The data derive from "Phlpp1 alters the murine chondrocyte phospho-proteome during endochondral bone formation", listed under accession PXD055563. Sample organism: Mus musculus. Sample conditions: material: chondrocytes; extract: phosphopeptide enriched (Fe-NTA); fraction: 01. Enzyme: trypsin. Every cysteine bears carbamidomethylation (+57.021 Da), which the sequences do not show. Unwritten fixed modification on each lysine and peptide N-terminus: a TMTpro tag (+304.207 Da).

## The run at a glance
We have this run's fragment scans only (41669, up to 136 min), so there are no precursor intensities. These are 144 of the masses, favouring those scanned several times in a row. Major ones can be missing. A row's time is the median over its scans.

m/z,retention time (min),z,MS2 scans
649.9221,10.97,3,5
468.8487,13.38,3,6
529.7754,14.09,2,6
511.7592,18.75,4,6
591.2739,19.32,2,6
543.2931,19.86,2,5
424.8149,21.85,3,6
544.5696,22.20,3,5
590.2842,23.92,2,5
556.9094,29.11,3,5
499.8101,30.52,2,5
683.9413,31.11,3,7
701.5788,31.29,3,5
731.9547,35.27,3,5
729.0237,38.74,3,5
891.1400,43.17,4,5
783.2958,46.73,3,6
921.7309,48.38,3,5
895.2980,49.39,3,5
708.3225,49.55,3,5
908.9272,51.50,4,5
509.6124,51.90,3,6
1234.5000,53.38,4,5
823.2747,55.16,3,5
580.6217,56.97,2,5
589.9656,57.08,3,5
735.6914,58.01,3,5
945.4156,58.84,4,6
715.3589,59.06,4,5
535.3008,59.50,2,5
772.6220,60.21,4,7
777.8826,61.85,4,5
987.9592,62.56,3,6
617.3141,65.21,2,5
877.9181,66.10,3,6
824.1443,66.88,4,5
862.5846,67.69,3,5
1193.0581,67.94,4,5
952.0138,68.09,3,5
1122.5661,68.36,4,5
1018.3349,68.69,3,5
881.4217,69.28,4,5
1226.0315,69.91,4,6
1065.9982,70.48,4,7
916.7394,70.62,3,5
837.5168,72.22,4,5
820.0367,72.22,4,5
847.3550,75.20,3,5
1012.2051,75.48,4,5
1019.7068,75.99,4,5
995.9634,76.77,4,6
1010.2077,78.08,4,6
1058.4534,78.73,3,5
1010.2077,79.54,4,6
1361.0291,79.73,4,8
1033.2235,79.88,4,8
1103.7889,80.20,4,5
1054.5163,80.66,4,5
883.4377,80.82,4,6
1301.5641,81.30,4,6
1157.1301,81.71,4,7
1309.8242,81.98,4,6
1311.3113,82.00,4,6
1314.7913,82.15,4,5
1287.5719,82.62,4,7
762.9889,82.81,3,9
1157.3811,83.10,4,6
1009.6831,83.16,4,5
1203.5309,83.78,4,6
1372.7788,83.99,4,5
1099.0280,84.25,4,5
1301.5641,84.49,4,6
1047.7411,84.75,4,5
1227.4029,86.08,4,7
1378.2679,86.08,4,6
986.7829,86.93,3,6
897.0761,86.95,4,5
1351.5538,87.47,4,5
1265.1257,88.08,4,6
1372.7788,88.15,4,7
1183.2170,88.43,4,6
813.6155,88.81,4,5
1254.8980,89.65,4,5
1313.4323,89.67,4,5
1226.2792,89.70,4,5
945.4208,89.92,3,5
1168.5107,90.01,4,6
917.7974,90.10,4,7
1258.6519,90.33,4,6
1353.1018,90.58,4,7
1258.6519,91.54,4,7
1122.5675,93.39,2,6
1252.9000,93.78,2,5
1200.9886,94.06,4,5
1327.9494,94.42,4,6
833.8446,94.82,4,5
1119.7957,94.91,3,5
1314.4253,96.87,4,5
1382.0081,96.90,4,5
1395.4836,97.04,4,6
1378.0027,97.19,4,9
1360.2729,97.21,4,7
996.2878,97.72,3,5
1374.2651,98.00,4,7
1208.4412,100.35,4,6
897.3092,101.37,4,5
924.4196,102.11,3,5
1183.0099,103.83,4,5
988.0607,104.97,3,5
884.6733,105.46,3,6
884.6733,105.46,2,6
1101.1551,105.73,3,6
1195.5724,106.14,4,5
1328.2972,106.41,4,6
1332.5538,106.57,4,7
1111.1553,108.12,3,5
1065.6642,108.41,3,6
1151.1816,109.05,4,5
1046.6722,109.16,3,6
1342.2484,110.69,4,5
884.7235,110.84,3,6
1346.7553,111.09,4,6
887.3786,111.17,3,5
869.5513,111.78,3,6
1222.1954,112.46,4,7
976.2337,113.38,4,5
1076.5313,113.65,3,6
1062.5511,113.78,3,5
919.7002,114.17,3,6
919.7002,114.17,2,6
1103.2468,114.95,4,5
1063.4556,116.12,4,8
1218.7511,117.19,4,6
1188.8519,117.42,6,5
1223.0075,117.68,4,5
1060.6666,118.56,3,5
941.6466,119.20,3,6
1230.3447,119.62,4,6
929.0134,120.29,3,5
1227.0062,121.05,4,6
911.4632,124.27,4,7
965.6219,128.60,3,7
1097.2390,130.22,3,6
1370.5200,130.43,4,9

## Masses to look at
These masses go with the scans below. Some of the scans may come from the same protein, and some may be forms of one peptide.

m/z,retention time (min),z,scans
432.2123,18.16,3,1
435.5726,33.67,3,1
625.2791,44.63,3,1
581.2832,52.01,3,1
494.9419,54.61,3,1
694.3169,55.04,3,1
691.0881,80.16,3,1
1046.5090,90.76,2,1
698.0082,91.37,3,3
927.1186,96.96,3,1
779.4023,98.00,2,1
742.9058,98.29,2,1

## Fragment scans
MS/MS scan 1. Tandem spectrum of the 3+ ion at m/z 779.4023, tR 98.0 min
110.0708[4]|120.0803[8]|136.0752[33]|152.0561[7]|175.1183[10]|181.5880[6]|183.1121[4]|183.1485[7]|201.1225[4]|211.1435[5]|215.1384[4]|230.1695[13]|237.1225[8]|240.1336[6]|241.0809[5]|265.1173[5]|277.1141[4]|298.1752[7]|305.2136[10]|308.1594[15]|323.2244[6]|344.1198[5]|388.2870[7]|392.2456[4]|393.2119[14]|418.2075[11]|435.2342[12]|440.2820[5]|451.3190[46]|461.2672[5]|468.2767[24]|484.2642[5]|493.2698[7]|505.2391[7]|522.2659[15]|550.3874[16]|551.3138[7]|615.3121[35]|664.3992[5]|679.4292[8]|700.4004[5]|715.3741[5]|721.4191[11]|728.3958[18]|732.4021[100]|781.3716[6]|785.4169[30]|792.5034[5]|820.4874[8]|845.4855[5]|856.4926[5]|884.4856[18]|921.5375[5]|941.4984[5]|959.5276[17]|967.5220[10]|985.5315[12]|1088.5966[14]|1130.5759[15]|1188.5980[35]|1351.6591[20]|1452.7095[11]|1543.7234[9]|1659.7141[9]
Plausible peptides:
#1 YM(ox)IGVTYGGDNIPLSPYR (prob. 99%)
From: Filamin-B (Flnb, Q80X90)
Annotation: 136.0752 Y immonium, 175.1183 y1, 183.1121 internal VT-H2O, 183.1485 internal IP-CO, 201.1225 internal VT, 211.1435 internal IP, 237.1225 internal TY-CO, 265.1173 internal TY, 298.1752 internal PLS, 305.2136 tag ion, 344.1198 internal GGDN, 418.2075 y3-NH3, 435.2342 y3, 440.2820 a1, 468.2767 b1, 505.2391 y4-NH3, 522.2659 y4, 551.3138 b2-CH4SO, 615.3121 b2, 664.3992 b3-CH4SO, 700.4004 a3, 715.3741 y6-NH3, 721.4191 b4-CH4SO, 728.3958 b3, 732.4021 y6, 785.4169 b4, 820.4874 b5-CH4SO, 845.4855 y7, 856.4926 a5, 884.4856 b5, 921.5375 b6-CH4SO, 959.5276 y8, 967.5220 b6-H2O, 985.5315 b6, 1130.5759 b7-H2O, 1188.5980 y11, 1351.6591 y12, 1452.7095 y13

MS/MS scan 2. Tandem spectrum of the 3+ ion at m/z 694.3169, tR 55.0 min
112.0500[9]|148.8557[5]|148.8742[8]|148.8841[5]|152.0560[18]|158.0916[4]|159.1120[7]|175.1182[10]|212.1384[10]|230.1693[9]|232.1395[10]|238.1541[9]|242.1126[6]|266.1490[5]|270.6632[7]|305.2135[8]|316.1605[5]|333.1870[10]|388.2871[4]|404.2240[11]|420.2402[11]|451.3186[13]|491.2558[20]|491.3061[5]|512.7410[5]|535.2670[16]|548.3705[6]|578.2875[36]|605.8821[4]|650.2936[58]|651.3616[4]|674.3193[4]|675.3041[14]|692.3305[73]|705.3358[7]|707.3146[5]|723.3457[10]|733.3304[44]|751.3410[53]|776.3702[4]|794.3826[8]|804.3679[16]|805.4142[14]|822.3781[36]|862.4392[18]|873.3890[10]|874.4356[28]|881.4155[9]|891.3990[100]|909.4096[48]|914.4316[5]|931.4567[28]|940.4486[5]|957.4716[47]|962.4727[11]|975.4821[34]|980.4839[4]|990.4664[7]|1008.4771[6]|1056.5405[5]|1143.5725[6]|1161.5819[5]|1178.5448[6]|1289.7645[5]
Plausible peptides:
#1 DDDTASVTS(ph)LNSSATGR (prob. 90%)
#2 DDDTASVT(ph)SLNSSATGR (prob. 5%)
The site of the modification is ambiguous.
From: Transcription initiation factor TFIID subunit 1 (Taf1, Q80UV9)
Annotation under the best match: 158.0916 y1-NH3, 175.1182 y1, 232.1395 y2, 305.2135 tag ion, 316.1605 y3-NH3, 333.1870 y3, 404.2240 y4, 420.2402 b1, 491.2558 y5, 535.2670 b2, 578.2875 y6, 650.2936 b3, 674.3193 y7-H2O, 675.3041 y7-NH3, 692.3305 y7, 707.3146 y14-H2O(2+), 723.3457 a4, 733.3304 b4-H2O, 751.3410 b4, 794.3826 a5, 804.3679 b5-H2O, 805.4142 y8, 822.3781 b5, 874.4356 y9-H3PO4, 881.4155 a6, 891.3990 b6-H2O, 909.4096 b6, 975.4821 y10-H3PO4, 980.4839 a7, 990.4664 b7-H2O, 1008.4771 b7, 1161.5819 y12-H3PO4, 1178.5448 b9-H3PO4

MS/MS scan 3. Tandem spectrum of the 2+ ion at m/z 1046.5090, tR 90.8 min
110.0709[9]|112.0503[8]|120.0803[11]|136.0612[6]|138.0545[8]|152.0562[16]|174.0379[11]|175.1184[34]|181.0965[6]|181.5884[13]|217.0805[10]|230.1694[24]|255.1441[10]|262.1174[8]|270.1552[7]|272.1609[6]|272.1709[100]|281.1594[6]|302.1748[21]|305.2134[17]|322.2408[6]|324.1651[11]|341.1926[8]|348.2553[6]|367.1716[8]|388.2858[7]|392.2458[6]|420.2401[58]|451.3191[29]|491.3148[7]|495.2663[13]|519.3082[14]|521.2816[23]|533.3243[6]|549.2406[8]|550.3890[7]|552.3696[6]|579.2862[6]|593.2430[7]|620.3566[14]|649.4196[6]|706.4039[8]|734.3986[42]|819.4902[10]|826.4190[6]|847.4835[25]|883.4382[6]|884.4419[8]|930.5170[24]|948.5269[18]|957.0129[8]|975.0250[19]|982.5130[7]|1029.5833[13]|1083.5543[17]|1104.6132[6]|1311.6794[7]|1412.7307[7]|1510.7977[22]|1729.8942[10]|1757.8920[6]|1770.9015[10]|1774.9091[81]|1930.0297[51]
Plausible peptides:
#1 DVTNLTVGGFTPM(ox)S(ph)PR (prob. 95%)
From: Transcription elongation factor SPT5 (Supt5h, O55201)
Annotation: 120.0803 F immonium, 175.1184 y1, 255.1441 y2-NH3, 262.1174 internal GGF, 272.1709 y2, 305.2134 tag ion, 341.1926 y3-H3PO4, 392.2458 a1, 420.2401 b1, 491.3148 a2, 519.3082 b2, 620.3566 b3, 706.4039 a4, 734.3986 b4, 819.4902 a5, 847.4835 b5, 930.5170 b6-H2O, 948.5269 b6, 1029.5833 b7-H2O, 1104.6132 b8

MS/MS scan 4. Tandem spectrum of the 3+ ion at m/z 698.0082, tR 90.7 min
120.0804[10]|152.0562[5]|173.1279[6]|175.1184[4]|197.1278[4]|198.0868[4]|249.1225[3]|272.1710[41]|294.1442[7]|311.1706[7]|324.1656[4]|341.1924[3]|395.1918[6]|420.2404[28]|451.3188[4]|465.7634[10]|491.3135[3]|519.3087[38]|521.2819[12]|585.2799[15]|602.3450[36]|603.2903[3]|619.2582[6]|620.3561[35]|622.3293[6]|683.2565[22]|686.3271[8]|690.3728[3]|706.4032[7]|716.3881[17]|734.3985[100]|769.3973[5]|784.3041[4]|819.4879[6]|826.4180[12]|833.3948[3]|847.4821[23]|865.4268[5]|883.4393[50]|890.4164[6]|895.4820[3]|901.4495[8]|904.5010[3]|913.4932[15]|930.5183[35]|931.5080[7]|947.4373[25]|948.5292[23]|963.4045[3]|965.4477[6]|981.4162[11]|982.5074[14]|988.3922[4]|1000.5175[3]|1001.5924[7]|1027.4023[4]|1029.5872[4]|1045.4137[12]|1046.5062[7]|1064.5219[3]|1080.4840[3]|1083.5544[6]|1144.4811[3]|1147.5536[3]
Same neutral mass as scan 3, at another charge and at about the same time. The peaks in common include scan 3's b1, b2, b3, b4, b5, b6, y1 and y2.
Plausible peptides:
#1 DVTNLTVGGFTPM(ox)S(ph)PR (prob. 99%)
From: Transcription elongation factor SPT5 (Supt5h, O55201)
Annotation: 120.0804 F immonium, 175.1184 y1, 249.1225 internal FT, 272.1710 y2, 341.1924 y3-H3PO4, 420.2404 b1, 491.3135 a2, 519.3087 b2, 585.2799 y5-H3PO4, 602.3450 b3-H2O, 619.2582 y5-CH4SO, 620.3561 b3, 683.2565 y5, 686.3271 y6-H3PO4, 706.4032 a4, 716.3881 b4-H2O, 734.3985 b4, 784.3041 y6, 819.4879 a5, 833.3948 y7-H3PO4, 847.4821 b5, 890.4164 y8-H3PO4, 930.5183 b6-H2O, 931.5080 b6-NH3, 947.4373 y9-H3PO4, 948.5292 b6, 981.4162 y9-CH4SO, 988.3922 y8, 1027.4023 y9-H2O, 1029.5872 b7-H2O, 1045.4137 y9, 1046.5062 y10-H3PO4, 1080.4840 y10-CH4SO, 1144.4811 y10, 1147.5536 y11-H3PO4

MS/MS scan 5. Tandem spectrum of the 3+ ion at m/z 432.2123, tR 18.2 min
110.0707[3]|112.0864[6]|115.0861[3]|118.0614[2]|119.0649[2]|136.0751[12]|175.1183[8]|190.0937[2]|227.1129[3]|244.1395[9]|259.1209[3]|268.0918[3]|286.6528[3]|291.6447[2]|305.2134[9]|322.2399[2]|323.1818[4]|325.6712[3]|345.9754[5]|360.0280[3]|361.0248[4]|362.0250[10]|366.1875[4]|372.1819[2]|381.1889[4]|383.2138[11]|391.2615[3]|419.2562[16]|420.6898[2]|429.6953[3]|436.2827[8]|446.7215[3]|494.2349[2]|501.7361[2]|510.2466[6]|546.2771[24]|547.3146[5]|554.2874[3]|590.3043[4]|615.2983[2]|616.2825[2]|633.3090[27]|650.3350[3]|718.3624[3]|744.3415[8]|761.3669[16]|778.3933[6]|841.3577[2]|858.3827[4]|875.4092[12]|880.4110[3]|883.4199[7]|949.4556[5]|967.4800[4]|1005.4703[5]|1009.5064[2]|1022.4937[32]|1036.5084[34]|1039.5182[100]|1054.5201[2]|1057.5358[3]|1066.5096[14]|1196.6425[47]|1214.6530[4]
Plausible peptides:
#1 NQSYRS(ph)R (prob. 85%)
From: NF-kappa-B-activating protein (Nkap, Q9D0F4)
Annotation: 112.0864 R-NH3 immonium, 136.0751 Y immonium, 175.1183 y1, 244.1395 y2-H3PO4, 305.2134 tag ion, 325.6712 y5-H3PO4(2+), 391.2615 a1, 419.2562 b1, 547.3146 b2, 650.3350 y5-H3PO4, 778.3933 y6-H3PO4

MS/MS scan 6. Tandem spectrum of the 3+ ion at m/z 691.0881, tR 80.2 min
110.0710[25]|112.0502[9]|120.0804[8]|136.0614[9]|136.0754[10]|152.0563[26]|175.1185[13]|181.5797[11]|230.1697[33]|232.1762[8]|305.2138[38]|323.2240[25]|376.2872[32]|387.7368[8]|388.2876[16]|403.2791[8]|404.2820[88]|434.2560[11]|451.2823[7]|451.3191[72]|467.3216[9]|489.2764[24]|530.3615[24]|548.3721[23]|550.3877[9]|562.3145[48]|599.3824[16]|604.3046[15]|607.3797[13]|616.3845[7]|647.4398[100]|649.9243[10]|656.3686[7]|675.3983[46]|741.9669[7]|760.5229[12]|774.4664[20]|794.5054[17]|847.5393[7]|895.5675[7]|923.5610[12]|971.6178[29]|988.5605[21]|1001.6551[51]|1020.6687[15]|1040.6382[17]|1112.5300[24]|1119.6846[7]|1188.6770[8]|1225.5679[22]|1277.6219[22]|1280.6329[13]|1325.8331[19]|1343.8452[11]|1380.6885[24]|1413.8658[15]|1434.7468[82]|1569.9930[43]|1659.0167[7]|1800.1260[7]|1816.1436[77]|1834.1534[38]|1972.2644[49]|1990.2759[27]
Plausible peptides:
#1 VPKS(ph)PNLPVK (prob. 99%)
From: Terminal uridylyltransferase 4 (Tut4, B2RX14)
Annotation: 305.2138 tag ion, 376.2872 a1, 404.2820 b1, 451.3191 y1, 467.3216 b3(2+), 550.3877 y2, 607.3797 b6-H3PO4(2+), 647.4398 y3, 656.3686 b6(2+), 760.5229 y4, 971.6178 y6, 1040.6382 y7-H3PO4, 1569.9930 y9-H3PO4

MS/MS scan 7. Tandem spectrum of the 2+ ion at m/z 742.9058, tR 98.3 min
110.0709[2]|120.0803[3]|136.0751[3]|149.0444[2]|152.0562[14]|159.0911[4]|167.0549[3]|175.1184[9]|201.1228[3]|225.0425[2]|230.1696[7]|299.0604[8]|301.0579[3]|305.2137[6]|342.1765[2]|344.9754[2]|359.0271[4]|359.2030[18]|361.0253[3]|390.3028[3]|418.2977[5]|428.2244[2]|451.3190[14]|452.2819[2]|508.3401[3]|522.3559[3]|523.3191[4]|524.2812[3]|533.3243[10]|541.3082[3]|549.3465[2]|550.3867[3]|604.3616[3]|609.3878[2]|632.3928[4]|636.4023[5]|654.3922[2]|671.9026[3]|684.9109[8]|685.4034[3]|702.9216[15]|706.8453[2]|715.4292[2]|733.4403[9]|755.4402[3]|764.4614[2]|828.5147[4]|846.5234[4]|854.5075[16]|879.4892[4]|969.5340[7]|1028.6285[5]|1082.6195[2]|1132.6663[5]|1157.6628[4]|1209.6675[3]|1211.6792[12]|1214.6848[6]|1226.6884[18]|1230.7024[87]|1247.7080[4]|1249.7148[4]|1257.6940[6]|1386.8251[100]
Plausible peptides:
#1 LDVTILS(ph)PSR (prob. 99%)
From: Filamin-B (Flnb, Q80X90)
Annotation: 175.1184 y1, 305.2137 tag ion, 342.1765 y3-NH3, 359.2030 y3, 390.3028 a1, 418.2977 b1, 428.2244 y4-H3PO4, 533.3243 b2, 541.3082 y5-H3PO4, 632.3928 b3, 654.3922 y6-H3PO4, 715.4292 b4-H2O, 733.4403 b4, 755.4402 y7-H3PO4, 828.5147 b5-H2O, 846.5234 b5, 854.5075 y8-H3PO4, 969.5340 y9-H3PO4, 1028.6285 b7-H3PO4

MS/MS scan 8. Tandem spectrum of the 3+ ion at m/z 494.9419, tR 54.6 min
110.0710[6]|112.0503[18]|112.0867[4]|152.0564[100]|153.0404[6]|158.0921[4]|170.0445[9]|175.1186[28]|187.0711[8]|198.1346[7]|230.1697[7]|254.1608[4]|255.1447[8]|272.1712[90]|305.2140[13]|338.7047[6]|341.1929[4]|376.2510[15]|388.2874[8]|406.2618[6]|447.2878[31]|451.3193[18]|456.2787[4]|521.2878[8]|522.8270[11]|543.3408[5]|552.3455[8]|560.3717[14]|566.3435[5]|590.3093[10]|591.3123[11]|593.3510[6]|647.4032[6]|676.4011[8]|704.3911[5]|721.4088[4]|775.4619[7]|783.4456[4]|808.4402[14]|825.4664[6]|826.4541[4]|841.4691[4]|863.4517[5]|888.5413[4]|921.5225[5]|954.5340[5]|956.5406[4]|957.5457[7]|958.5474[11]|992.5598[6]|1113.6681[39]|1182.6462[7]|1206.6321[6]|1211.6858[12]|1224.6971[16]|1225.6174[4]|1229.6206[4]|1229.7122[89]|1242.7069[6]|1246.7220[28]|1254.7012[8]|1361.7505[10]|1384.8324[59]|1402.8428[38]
Plausible peptides:
#1 AAISQLRS(ph)PR (prob. 99%)
From: Serine/threonine-protein kinase OSR1 (Oxsr1, Q6P9R2)
Annotation: 112.0867 R-NH3 immonium, 158.0921 y1-NH3, 175.1186 y1, 254.1608 y2-H2O, 255.1447 y2-NH3, 272.1712 y2, 305.2140 tag ion, 341.1929 y3-H3PO4, 376.2510 b1, 447.2878 b2, 522.8270 b7(2+), 560.3717 b3, 647.4032 b4, 775.4619 b5, 825.4664 y7-H3PO4, 888.5413 b6, 1113.6681 b8-H3PO4

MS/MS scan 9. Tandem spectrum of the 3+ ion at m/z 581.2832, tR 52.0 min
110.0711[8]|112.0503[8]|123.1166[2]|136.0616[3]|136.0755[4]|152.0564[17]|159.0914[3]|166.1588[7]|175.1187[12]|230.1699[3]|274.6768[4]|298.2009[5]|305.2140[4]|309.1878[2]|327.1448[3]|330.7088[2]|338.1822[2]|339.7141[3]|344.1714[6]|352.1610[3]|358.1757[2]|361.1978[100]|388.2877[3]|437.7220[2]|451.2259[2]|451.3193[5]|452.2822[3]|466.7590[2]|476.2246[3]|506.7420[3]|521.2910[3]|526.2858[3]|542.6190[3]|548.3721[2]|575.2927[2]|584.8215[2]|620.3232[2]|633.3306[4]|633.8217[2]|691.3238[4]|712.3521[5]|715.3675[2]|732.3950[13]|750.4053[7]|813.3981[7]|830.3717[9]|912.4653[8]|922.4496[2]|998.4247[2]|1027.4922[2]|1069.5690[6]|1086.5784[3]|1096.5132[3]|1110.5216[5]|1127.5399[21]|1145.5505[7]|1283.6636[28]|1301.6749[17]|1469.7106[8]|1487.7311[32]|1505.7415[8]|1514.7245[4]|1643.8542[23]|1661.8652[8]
Plausible peptides:
#1 SRS(ph)DVTHVDWR (prob. 85%)
#2 S(ph)RSDVTHVDWR (prob. 15%)
The site of the modification is ambiguous.
From: Pleckstrin homology domain-containing family M member 3 (Plekhm3, Q8BM47)
Annotation under the best match: 110.0711 H immonium, 159.0914 W immonium, 175.1187 y1, 274.6768 b2(2+), 305.2140 tag ion, 309.1878 b3-H3PO4(2+), 338.1822 internal VTH, 344.1714 y2-NH3, 352.1610 internal HVD, 358.1757 b3(2+), 361.1978 y2, 466.7590 b6-H3PO4(2+), 476.2246 y3, 506.7420 b6-H2O(2+), 575.2927 y4, 584.8215 b8-H3PO4(2+), 691.3238 b9(2+), 712.3521 y5, 732.3950 b4-H3PO4, 813.3981 y6, 830.3717 b4, 912.4653 y7, 1027.4922 y8, 1069.5690 b7-H3PO4, 1096.5132 y9-H3PO4, 1283.6636 b9-H3PO4

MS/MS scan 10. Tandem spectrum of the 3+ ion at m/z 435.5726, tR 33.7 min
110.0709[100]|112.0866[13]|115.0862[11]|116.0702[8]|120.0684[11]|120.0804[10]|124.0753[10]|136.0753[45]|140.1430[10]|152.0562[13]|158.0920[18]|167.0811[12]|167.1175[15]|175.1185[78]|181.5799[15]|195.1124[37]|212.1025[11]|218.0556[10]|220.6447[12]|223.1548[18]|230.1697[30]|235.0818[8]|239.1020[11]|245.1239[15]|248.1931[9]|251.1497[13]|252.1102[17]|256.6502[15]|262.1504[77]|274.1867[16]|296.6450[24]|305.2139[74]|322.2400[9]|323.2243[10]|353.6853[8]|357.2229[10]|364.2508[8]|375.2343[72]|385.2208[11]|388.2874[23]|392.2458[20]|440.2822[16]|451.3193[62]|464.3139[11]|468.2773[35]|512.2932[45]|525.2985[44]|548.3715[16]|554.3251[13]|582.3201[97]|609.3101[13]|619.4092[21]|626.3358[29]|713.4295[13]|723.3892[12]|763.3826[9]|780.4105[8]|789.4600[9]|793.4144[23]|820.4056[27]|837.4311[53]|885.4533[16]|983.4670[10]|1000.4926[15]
Plausible peptides:
#1 YGGPNHISR (prob. 99%)
From: Filamin-B (Flnb, Q80X90)
Annotation: 110.0709 H immonium, 112.0866 R-NH3 immonium, 136.0753 Y immonium, 158.0920 y1-NH3, 175.1185 y1, 212.1025 internal PN, 223.1548 internal HI-CO, 245.1239 y2-NH3, 251.1497 internal HI, 252.1102 internal NH, 256.6502 y4(2+), 262.1504 y2, 305.2139 tag ion, 353.6853 y6-NH3(2+), 357.2229 y3-H2O, 375.2343 y3, 440.2822 a1, 468.2773 b1, 512.2932 y4, 525.2985 b2, 554.3251 a3, 582.3201 b3, 609.3101 y5-NH3, 626.3358 y5, 723.3892 y6, 763.3826 y7-NH3, 780.4105 y7, 793.4144 b5, 820.4056 y8-NH3, 837.4311 y8

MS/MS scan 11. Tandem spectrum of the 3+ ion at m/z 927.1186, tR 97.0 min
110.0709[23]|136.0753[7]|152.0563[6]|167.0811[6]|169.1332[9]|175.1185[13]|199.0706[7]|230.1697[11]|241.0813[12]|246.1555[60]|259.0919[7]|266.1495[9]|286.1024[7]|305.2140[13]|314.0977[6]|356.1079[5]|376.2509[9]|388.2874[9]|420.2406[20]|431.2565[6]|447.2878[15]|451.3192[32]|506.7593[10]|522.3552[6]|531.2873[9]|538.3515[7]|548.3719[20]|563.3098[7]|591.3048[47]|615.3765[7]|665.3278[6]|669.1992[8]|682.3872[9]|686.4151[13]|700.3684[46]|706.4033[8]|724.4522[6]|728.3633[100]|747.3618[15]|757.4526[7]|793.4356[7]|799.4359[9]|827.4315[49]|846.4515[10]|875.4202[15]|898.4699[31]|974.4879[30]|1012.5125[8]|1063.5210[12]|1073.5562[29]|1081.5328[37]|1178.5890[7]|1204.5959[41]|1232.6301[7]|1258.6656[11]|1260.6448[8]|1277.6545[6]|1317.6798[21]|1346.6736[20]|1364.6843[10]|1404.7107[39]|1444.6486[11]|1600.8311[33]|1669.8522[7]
Plausible peptides:
#1 N(deam)GNHVANS(ph)PVSIMVVQSEIGDAR (prob. 90%)
From: Filamin-B (Flnb, Q80X90)
Annotation: 110.0709 H immonium, 175.1185 y1, 246.1555 y2, 266.1495 y5(2+), 305.2140 tag ion, 420.2406 b1, 506.7593 b7(2+), 531.2873 y5, 563.3098 a3, 591.3048 b3, 700.3684 a4, 728.3633 b4, 747.3618 y7, 799.4359 a5, 827.4315 b5, 875.4202 y8, 898.4699 b6, 974.4879 y9, 1012.5125 b7, 1073.5562 y10, 1081.5328 b8-H3PO4, 1178.5890 b9-H3PO4, 1204.5959 y11, 1277.6545 b10-H3PO4, 1317.6798 y12, 1364.6843 b11-H3PO4, 1404.7107 y13, 1444.6486 b11-H2O, 1600.8311 y15, 1669.8522 y16-H3PO4

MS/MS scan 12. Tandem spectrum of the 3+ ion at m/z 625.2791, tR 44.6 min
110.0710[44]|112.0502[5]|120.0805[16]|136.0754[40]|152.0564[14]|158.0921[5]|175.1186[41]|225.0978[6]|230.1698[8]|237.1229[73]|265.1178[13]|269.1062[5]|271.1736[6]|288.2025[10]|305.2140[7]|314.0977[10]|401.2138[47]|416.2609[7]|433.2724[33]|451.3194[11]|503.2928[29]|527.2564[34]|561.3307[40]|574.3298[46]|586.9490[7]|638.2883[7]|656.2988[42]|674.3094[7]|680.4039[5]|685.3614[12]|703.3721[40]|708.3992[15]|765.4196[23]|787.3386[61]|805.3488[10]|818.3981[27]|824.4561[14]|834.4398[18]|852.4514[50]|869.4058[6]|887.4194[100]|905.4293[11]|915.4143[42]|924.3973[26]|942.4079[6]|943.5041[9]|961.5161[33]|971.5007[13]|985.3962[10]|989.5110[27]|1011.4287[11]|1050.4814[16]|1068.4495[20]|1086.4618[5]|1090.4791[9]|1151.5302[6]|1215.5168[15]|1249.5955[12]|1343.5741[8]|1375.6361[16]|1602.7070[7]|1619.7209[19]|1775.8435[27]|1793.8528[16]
Plausible peptides:
#1 QQFGSHMEGS(ph)PER (prob. 99%)
From: EF-hand calcium-binding domain-containing protein 7 (Efcab7, Q8VDY4)
Annotation: 110.0710 H immonium, 120.0805 F immonium, 158.0921 y1-NH3, 175.1186 y1, 225.0978 internal SH, 269.1062 internal HM, 305.2140 tag ion, 401.2138 y3, 433.2724 b1, 527.2564 y5-H3PO4, 561.3307 b2, 656.2988 y6-H3PO4, 680.4039 a3, 708.3992 b3, 765.4196 b4, 787.3386 y7-H3PO4, 824.4561 a5, 834.4398 b5-H2O, 852.4514 b5, 924.3973 y8-H3PO4, 961.5161 a6, 971.5007 b6-H2O, 989.5110 b6, 1011.4287 y9-H3PO4, 1068.4495 y10-H3PO4, 1215.5168 y11-H3PO4, 1249.5955 b8, 1343.5741 y12-H3PO4, 1375.6361 b10-H3PO4

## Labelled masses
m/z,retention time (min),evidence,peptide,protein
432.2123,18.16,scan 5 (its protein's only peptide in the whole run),NQSYRS(ph)R,Nkap (rests on one peptide)
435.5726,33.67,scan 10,YGGPNHISR,Flnb
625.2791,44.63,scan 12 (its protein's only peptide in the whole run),QQFGSHMEGS(ph)PER,Efcab7 (rests on one peptide)
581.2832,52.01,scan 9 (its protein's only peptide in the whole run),SRS(ph)DVTHVDWR (site uncertain),Plekhm3 (rests on one peptide)
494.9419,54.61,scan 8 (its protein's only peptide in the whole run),AAISQLRS(ph)PR,Oxsr1 (rests on one peptide)
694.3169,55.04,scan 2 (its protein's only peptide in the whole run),DDDTASVTS(ph)LNSSATGR (site uncertain),Taf1 (rests on one peptide)
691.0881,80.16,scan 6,VPKS(ph)PNLPVK,Tut4
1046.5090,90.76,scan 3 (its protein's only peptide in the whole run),DVTNLTVGGFTPM(ox)S(ph)PR,Supt5h (rests on one peptide)
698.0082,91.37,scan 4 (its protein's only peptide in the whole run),DVTNLTVGGFTPM(ox)S(ph)PR,Supt5h (rests on one peptide)
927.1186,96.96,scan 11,N(deam)GNHVANS(ph)PVSIMVVQSEIGDAR,Flnb
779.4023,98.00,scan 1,YM(ox)IGVTYGGDNIPLSPYR,Flnb
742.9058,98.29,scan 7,LDVTILS(ph)PSR,Flnb

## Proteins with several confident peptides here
- Scans 1, 7, 10 and 11: 4 peptides of Filamin-B (Flnb, Q80X90). These scans cover residues 977-986, 1588-1605, 1981-2003 and 2456-2464 of its 2602 residues.